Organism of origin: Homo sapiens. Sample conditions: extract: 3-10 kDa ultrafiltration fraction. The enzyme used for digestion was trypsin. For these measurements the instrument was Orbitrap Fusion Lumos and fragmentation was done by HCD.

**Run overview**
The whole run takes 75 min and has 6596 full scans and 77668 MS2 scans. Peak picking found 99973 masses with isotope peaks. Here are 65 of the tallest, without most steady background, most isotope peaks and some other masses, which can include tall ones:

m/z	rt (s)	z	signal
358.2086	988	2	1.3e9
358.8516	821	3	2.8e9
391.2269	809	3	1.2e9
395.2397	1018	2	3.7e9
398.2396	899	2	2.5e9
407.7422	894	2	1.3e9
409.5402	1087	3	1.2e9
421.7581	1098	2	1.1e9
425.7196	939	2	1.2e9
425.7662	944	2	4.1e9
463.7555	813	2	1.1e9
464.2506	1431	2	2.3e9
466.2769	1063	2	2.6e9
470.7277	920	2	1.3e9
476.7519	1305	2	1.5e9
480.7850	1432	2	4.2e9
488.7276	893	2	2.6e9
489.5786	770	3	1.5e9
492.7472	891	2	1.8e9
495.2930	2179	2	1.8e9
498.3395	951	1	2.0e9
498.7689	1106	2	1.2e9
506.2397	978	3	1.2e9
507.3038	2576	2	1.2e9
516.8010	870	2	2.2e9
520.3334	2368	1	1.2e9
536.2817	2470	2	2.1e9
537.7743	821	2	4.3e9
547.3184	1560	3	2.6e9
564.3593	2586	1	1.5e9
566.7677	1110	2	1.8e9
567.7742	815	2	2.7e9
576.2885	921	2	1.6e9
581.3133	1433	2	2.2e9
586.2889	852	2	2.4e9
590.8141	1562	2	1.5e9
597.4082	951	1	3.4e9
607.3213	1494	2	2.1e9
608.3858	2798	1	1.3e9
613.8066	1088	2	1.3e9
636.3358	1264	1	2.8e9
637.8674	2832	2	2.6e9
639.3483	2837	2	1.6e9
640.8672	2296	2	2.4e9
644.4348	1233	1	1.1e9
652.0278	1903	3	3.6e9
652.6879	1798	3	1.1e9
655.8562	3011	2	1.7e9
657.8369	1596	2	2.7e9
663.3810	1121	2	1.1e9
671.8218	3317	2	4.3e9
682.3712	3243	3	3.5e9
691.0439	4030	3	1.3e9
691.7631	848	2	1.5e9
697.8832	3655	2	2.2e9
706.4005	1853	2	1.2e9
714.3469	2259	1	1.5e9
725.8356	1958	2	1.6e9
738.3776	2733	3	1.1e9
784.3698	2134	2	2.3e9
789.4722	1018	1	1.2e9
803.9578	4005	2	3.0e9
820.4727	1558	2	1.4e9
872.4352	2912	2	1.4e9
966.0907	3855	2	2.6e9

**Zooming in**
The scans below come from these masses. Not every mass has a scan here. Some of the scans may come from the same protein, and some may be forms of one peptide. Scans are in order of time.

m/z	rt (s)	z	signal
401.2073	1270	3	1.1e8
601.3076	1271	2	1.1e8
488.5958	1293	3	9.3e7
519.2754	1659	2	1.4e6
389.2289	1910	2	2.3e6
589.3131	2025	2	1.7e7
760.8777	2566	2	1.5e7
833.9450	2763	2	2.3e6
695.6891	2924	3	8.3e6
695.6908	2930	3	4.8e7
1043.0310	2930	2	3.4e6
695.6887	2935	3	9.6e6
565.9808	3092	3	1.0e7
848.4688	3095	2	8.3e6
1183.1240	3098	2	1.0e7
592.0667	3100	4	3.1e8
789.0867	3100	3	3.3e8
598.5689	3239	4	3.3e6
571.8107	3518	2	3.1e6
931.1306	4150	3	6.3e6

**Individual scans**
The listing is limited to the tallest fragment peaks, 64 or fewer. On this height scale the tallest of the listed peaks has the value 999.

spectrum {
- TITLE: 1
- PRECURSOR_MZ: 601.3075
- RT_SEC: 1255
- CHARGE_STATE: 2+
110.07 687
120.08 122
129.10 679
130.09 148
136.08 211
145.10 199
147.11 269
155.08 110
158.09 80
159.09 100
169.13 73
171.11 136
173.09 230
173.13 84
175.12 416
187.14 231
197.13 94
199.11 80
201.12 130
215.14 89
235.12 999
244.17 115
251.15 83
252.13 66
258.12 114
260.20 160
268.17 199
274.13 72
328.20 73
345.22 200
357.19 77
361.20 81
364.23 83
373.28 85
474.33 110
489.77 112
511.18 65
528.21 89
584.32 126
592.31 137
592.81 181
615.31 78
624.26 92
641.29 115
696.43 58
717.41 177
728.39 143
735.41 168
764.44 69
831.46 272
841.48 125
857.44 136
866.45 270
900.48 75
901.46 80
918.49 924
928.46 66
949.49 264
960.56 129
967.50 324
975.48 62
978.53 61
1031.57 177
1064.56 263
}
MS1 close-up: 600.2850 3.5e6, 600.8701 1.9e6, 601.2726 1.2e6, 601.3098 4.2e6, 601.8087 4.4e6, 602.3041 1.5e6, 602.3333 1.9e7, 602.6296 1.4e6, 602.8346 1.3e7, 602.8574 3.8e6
Interpreted peaks: y1 at 175.12; y3 at 345.22; y7 at 735.41; y8 at 866.45; y9 at 967.50; y10 at 1064.56; b2 at 235.12; y1-NH3 at 158.09; y3-NH3 at 328.20; y9-H2O at 949.49; p-H2O^2 at 592.31; immonium H at 110.07; immonium F at 120.08; p-H2O^2 13C at 592.81
Possible sequences: {"HPTMGSVFIGR": "99%"}

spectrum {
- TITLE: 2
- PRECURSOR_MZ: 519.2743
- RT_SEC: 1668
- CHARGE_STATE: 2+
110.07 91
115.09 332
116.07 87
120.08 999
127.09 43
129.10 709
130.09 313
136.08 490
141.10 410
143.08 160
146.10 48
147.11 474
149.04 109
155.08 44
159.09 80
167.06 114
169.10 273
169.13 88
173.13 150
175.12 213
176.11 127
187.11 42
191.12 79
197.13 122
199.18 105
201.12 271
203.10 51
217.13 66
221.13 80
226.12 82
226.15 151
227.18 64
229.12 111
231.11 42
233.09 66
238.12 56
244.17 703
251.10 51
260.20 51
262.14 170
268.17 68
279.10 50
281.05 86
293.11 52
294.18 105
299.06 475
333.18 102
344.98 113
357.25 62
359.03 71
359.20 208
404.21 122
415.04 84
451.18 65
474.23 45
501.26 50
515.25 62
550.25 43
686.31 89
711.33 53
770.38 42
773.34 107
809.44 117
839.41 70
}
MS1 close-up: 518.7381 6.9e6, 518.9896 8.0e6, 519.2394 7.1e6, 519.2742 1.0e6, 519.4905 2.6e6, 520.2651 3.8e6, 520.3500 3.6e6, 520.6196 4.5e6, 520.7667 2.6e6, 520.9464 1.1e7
Interpreted peaks: nothing assigned
Possible sequences: no confident match

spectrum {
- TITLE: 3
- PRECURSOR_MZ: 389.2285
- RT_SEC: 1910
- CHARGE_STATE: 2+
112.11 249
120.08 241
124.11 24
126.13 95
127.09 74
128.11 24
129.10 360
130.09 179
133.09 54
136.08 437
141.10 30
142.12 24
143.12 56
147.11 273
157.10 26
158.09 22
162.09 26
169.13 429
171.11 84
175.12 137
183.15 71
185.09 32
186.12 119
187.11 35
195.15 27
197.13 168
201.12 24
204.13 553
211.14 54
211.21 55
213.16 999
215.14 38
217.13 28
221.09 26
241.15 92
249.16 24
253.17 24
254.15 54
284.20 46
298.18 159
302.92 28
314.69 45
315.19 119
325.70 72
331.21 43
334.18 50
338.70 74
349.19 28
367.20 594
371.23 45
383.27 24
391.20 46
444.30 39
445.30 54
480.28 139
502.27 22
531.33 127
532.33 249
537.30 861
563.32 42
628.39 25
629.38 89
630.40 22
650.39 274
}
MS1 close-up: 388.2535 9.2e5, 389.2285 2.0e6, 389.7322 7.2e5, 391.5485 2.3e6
Interpreted peaks: y1 at 147.11; y2 at 204.13; y3 at 367.20; y4 at 480.28; b2 at 201.12; b3 at 298.18; y1-H2O at 129.10; y1-NH3 at 130.09; y2-H2O at 186.12; y2-NH3 at 187.11; y3-H2O at 349.19; int(IYG) at 334.18; immonium Y at 136.08
Possible sequences: {"ISPIYGK": "95%"}

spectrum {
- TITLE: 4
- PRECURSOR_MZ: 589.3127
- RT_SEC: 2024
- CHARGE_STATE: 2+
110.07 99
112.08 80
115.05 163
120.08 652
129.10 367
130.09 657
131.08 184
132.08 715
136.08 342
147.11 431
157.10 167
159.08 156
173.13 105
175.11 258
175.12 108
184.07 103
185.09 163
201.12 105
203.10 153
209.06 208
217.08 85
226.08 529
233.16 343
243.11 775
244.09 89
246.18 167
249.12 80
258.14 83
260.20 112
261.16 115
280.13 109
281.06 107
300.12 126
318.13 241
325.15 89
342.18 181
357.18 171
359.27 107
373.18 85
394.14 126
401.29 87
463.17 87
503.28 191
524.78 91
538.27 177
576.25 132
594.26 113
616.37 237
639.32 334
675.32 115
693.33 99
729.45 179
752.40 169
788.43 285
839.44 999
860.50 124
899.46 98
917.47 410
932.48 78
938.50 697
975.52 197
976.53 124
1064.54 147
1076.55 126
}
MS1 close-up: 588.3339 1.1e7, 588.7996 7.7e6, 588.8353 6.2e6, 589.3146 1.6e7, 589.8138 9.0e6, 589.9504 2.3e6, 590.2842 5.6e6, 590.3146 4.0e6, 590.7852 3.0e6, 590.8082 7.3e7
Interpreted peaks: y1 at 147.11; y2 at 260.20; y4 at 503.28; y5 at 616.37; y6 at 729.45; y7 at 860.50; y8 at 975.52; b2 at 203.10; b3 at 318.13; y1-H2O at 129.10; y1-NH3 at 130.09; b2-H2O at 185.09; b3-H2O at 300.12; a2 at 175.11; int(LNE) at 357.18
Possible sequences: {"TTDMILNEIK": "99%"}

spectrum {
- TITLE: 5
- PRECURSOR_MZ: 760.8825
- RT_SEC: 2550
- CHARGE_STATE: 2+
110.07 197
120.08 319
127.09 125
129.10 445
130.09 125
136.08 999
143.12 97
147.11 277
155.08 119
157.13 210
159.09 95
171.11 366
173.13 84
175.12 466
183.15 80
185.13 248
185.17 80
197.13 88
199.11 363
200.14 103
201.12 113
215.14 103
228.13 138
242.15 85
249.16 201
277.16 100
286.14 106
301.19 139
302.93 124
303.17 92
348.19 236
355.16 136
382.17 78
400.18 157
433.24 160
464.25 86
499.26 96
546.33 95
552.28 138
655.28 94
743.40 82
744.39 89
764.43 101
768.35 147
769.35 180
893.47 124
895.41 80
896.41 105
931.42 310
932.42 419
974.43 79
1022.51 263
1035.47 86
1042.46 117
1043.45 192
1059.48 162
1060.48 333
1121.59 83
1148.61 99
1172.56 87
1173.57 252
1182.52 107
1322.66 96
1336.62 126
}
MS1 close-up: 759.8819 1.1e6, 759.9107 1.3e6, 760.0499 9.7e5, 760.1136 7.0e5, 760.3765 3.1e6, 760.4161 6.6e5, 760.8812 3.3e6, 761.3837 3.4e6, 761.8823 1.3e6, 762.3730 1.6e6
Interpreted peaks: y1 at 147.11; y4 at 433.24; y5 at 546.33; y7 at 764.43; y8 at 893.47; y9 at 1022.51; y10 at 1121.59; y12 at 1322.66; b2 at 199.11; b3 at 286.14; b4 at 400.18; b5 at 499.26; y1-H2O at 129.10; y1-NH3 at 130.09; y2-H2O at 200.14; y2-NH3 at 201.12; y3-H2O at 301.19; y10-H2O^2 at 552.28; b4-H2O at 382.17; a2 at 171.11; immonium F at 120.08
Possible sequences: {"(+26.02)-TASNVEEAFINTAK": "85%", "other": "15%"}

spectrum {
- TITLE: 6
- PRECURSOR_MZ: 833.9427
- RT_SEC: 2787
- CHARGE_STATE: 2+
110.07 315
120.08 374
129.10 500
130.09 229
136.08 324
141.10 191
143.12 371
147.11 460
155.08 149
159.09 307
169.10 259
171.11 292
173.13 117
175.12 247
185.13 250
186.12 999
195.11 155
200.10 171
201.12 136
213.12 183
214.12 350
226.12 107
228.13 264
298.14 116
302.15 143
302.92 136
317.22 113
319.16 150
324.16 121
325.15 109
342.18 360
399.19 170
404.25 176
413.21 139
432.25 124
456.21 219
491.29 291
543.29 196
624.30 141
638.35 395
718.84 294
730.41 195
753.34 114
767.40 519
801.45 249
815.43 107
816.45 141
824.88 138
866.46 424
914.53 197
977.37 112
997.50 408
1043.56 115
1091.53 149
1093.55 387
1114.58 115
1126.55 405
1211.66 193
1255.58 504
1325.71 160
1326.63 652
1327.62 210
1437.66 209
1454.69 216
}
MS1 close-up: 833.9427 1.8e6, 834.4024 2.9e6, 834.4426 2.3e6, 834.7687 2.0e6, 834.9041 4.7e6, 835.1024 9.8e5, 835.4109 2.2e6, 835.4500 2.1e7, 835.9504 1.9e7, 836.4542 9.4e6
Interpreted peaks: y1 at 147.11; y3 at 319.16; y4 at 432.25; y7 at 730.41; y8 at 801.45; y9 at 914.53; y10 at 1043.56; y12 at 1211.66; y14 at 1325.71; b2 at 213.12; b4 at 399.19; b5 at 456.21; b7 at 624.30; b8 at 753.34; y1-H2O at 129.10; y1-NH3 at 130.09; b2-H2O at 195.11; b3-H2O at 324.16; a2 at 185.13; int(GPA) at 226.12; int(PAE) at 298.14
Possible sequences: {"(+26.02)-VSEGGPAEIAGLQIGDK": "90%"}

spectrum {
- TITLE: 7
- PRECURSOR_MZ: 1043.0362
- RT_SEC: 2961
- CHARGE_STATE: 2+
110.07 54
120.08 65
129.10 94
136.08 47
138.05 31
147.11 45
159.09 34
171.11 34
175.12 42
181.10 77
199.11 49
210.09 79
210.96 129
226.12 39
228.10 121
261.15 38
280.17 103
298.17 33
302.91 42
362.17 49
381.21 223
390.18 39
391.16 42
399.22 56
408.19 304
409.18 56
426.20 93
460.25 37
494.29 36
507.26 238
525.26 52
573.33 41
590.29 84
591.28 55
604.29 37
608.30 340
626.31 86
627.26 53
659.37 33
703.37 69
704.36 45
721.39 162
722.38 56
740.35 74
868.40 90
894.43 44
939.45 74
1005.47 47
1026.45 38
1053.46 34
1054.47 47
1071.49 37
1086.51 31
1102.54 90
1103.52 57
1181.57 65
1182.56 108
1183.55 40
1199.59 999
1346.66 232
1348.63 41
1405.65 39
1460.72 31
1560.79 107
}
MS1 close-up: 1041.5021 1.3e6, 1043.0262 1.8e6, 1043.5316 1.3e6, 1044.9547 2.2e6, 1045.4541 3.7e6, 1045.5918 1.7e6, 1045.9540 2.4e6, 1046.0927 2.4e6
Interpreted peaks: y1 at 147.11; y2 at 261.15; y4 at 460.25; y5 at 573.33; y9 at 1005.47; y10 at 1102.54; y11 at 1199.59; y12 at 1346.66; y14 at 1560.79; b2 at 228.10; b4 at 426.20; b5 at 525.26; b6 at 626.31; y1-H2O at 129.10; y11-H2O at 1181.57; y11-NH3 at 1182.56; b2-H2O at 210.09; b4-H2O at 408.19; b5-H2O at 507.26; b6-H2O at 608.30; b7-H2O at 721.39; b7-NH3 at 722.38; int(PT-CO) at 171.11; int(PT-H2O) at 181.10; int(PT) at 199.11; int(PTV-H2O) at 280.17; int(PTV) at 298.17; int(PTVT) at 399.22; int(PPSSEE) at 627.26; int(PTVTLF) at 659.37; immonium F at 120.08
Possible sequences: {"(+42.01)-ANPTVTLFPPSSEELQANK": "90%"}

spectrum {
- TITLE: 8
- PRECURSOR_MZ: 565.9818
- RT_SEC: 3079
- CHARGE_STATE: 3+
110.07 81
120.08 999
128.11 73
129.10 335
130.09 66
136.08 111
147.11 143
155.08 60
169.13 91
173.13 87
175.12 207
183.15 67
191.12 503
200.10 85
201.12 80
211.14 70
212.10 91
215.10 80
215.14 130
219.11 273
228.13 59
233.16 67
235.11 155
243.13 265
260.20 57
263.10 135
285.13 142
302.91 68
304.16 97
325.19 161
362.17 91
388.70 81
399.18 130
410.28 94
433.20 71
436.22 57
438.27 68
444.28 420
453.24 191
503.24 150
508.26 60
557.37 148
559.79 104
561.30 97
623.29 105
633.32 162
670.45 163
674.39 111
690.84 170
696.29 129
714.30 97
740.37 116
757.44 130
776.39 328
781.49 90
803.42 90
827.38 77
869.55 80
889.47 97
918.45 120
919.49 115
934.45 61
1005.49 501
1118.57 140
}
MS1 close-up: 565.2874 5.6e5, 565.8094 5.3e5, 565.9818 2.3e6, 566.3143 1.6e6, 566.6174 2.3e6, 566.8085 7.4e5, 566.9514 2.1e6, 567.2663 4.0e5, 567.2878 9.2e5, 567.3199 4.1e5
Interpreted peaks: y1 at 147.11; y2 at 260.20; y4 at 444.28; y5 at 557.37; y6 at 670.45; y8 at 869.55; b2 at 285.13; b3 at 399.18; b6 at 714.30; b7 at 827.38; y1-H2O at 129.10; y1-NH3 at 130.09; y7-NH3 at 781.49; b6-H2O at 696.29; immonium H at 110.07; immonium F at 120.08
Possible sequences: {"FHNPMSIAQILPSLK": "99%"}

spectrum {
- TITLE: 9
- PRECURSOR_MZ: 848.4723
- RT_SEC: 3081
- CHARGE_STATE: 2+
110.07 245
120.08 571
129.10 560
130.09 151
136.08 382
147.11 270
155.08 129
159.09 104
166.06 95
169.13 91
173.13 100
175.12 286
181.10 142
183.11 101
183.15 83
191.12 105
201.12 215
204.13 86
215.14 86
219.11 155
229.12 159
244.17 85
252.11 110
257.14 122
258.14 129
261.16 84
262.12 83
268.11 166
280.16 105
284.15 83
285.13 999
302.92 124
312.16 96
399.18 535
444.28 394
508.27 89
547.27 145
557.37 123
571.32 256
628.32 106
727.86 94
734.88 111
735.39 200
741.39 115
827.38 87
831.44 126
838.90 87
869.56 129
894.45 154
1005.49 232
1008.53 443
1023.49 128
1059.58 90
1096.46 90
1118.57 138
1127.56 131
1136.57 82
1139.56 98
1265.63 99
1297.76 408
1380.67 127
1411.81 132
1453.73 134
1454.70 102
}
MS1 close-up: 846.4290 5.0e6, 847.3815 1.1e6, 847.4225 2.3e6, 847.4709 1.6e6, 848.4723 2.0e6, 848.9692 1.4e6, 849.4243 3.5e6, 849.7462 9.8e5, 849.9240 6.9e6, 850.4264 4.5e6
Same neutral mass as scan 8, in a different charge state and at about the same time. Shared peaks include scan 8's b2, b3, b7, y1, y4, y5 and y8.
Interpreted peaks: y1 at 147.11; y4 at 444.28; y5 at 557.37; y8 at 869.56; y12 at 1297.76; y13 at 1411.81; b2 at 285.13; b3 at 399.18; b7 at 827.38; b10 at 1139.56; y1-H2O at 129.10; y1-NH3 at 130.09; a2 at 257.14; int(PMSIAQ) at 628.32; immonium H at 110.07; immonium F at 120.08
Possible sequences: {"FHNPMSIAQILPSLK": "90%"}

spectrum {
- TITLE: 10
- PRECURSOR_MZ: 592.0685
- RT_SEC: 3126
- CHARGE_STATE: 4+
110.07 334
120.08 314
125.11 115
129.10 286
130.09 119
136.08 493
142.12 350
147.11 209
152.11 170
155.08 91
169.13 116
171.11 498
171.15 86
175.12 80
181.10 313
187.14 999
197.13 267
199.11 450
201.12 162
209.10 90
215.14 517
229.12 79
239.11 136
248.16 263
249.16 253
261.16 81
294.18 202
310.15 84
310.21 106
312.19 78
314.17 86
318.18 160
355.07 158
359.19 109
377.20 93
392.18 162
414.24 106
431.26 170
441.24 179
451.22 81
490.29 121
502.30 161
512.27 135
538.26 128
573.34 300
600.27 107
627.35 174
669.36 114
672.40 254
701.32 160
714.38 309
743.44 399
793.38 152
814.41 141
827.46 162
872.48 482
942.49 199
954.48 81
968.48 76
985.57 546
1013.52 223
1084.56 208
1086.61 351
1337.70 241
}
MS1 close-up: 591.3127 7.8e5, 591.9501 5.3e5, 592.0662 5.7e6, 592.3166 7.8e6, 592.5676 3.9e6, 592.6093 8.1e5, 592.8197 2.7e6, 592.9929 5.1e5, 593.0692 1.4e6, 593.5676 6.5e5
Interpreted peaks: y1 at 147.11; y2 at 248.16; y3 at 377.20; y4 at 490.29; y5 at 627.35; y5^2 at 314.17; y6 at 714.38; y7 at 827.46; y7^2 at 414.24; y8 at 942.49; y9 at 1013.52; y10 at 1084.56; y13 at 1337.70; y13^2 at 669.36; b2 at 215.14; y1-H2O at 129.10; y1-NH3 at 130.09; y3-H2O at 359.19; b2-H2O at 197.13; b3-H2O at 310.21; a2 at 187.14; int(AHT) at 310.15; int(LYD) at 392.18; immonium H at 110.07; immonium Y at 136.08
Possible sequences: {"LTLYDIAHTPGVAADLSHIETK": "99%"}

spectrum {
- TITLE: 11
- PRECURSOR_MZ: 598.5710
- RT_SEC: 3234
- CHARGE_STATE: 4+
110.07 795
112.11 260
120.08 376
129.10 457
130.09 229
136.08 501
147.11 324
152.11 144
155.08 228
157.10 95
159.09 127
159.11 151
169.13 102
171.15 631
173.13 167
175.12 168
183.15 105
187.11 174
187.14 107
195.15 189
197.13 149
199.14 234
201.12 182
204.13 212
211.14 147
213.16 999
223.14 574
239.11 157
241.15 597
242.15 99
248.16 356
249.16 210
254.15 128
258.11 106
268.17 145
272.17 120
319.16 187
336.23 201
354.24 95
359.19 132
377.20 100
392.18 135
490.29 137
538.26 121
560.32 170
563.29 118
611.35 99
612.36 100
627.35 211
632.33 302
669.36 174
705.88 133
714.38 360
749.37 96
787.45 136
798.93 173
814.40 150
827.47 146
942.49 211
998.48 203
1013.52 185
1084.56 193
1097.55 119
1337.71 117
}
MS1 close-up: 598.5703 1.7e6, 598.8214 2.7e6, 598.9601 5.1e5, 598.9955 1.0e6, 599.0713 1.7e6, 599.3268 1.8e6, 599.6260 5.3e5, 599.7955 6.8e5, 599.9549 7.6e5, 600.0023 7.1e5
Relative to scan 10, the neutral mass is about 26.01 Da heavier. Shared peaks include scan 10's y5, y6, y7, y8, y9, y10, y13 and y13^2. Shifted by that mass: scan 10's b2 to 241.15.
Interpreted peaks: y1 at 147.11; y2 at 248.16; y3 at 377.20; y4 at 490.29; y5 at 627.35; y6 at 714.38; y7 at 827.47; y8 at 942.49; y9 at 1013.52; y10 at 1084.56; y13 at 1337.71; y13^2 at 669.36; b2 at 241.15; b3 at 354.24; b5 at 632.33; y1-H2O at 129.10; y1-NH3 at 130.09; y3-H2O at 359.19; b2-H2O at 223.14; b3-H2O at 336.23; a1 at 112.11; a2 at 213.16; int(PG) at 155.08; int(GV) at 157.10; int(LS-CO) at 173.13; int(LS) at 201.12; int(HT) at 239.11; int(PGV) at 254.15; int(AAD) at 258.11; int(LYD) at 392.18; immonium H at 110.07; immonium Y at 136.08
Possible sequences: {"(+26.02)-LTLYDIAHTPGVAADLSHIETK": "85%", "other": "15%"}

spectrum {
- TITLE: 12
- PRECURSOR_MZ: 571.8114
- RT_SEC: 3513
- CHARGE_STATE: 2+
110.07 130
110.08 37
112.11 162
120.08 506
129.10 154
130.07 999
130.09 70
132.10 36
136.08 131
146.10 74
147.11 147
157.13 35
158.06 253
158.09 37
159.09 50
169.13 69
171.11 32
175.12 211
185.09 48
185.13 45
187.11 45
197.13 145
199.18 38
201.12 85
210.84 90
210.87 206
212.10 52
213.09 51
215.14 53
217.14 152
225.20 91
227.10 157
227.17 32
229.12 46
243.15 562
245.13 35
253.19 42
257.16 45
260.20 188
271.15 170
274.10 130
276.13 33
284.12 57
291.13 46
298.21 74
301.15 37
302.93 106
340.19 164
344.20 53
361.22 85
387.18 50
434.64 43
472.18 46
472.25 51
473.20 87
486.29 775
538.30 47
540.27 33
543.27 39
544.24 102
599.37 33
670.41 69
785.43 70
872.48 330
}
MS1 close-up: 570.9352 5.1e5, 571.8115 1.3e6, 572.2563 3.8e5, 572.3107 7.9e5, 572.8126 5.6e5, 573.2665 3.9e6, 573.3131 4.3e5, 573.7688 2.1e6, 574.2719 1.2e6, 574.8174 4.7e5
Interpreted peaks: y1 at 147.11; y2 at 260.20; y4 at 486.29; y5 at 599.37; y6 at 670.41; y7 at 785.43; y8 at 872.48; b1 at 158.06; b2 at 271.15; b4 at 473.20; b5 at 544.24; y1-H2O at 129.10; y1-NH3 at 130.09; a1 at 130.07; a2 at 243.15; int(AI-CO) at 157.13; int(AI) at 185.13; int(IS) at 201.12; int(PE) at 227.10; int(SDA) at 274.10; int(IPE) at 340.19
Possible sequences: {"(+26.02)-MISDAIPELK": "90%"}

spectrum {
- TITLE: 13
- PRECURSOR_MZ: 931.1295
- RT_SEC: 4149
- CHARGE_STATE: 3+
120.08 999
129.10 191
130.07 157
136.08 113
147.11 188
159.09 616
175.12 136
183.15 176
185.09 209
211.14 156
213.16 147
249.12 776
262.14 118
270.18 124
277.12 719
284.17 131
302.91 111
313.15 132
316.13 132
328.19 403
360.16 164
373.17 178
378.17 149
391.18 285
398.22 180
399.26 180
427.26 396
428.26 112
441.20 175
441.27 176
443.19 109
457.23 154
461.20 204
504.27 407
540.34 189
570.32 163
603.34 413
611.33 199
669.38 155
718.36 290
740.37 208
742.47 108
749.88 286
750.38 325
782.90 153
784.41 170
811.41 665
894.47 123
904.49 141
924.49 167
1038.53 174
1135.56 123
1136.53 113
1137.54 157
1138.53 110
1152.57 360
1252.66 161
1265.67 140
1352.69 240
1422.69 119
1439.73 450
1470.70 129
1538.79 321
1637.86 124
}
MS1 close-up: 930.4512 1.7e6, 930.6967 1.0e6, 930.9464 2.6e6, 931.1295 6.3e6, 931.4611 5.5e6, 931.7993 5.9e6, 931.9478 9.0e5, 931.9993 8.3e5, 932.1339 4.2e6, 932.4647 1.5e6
Interpreted peaks: y1 at 147.11; y2 at 284.17; y3 at 398.22; y5 at 611.33; y6 at 740.37; y7 at 811.41; y8 at 924.49; y9 at 1038.53; y10 at 1152.57; y11 at 1265.67; y12 at 1352.69; y13 at 1439.73; y14 at 1538.79; y15 at 1637.86; y17^2 at 904.49; b2 at 277.12; b3 at 378.17; y1-H2O at 129.10; y10-NH3 at 1135.56; y13-NH3 at 1422.69; b3-H2O at 360.16; b4-H2O at 461.20; a2 at 249.12; int(LV) at 213.16; int(GLV) at 270.18; int(LVVS) at 399.26; immonium F at 120.08; immonium W at 159.09
Possible sequences: {"FETTMTSWGLVVSSINNIAENVNHK": "99%"}

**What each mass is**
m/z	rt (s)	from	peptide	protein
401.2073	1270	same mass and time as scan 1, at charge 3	HPTMGSVFIGR	CASP1
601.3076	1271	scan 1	HPTMGSVFIGR	CASP1
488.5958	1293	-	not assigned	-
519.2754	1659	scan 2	not assigned	-
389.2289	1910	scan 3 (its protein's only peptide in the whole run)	ISPIYGK	BRIP1 (rests on one peptide)
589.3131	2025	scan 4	TTDMILNEIK	CBLIF
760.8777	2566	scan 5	(+26.02)-TASNVEEAFINTAK	RAB2A
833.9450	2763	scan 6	(+26.02)-VSEGGPAEIAGLQIGDK	TAX1BP3
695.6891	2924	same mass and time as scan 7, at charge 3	(+42.01)-ANPTVTLFPPSSEELQANK	Immunoglobulin lambda-1 light chain (P0DOX8) (or a close relative)
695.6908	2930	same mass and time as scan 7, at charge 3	(+42.01)-ANPTVTLFPPSSEELQANK	Immunoglobulin lambda-1 light chain (P0DOX8) (or a close relative)
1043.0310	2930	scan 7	(+42.01)-ANPTVTLFPPSSEELQANK	Immunoglobulin lambda-1 light chain (P0DOX8) (or a close relative)
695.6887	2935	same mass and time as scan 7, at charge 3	(+42.01)-ANPTVTLFPPSSEELQANK	Immunoglobulin lambda-1 light chain (P0DOX8) (or a close relative)
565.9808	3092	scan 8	FHNPMSIAQILPSLK	CBLIF
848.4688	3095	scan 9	FHNPMSIAQILPSLK	CBLIF
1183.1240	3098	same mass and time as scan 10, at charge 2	LTLYDIAHTPGVAADLSHIETK	MDH2
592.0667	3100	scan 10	LTLYDIAHTPGVAADLSHIETK	MDH2
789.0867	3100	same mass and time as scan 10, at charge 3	LTLYDIAHTPGVAADLSHIETK	MDH2
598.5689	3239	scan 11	(+26.02)-LTLYDIAHTPGVAADLSHIETK	MDH2
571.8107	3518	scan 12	(+26.02)-MISDAIPELK	MDH2
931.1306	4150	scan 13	FETTMTSWGLVVSSINNIAENVNHK	CBLIF

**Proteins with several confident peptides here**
- Scans 4, 8, 9 and 13: 3 peptides of Cobalamin binding intrinsic factor (CBLIF, P27352). These scans cover residues 249-258, 262-276 and 359-383 of its 417 residues.
- Scans 10, 11 and 12: 2 peptides of Malate dehydrogenase, mitochondrial (MDH2, P40926). These scans cover residues 53-74 and 315-324 of its 338 residues.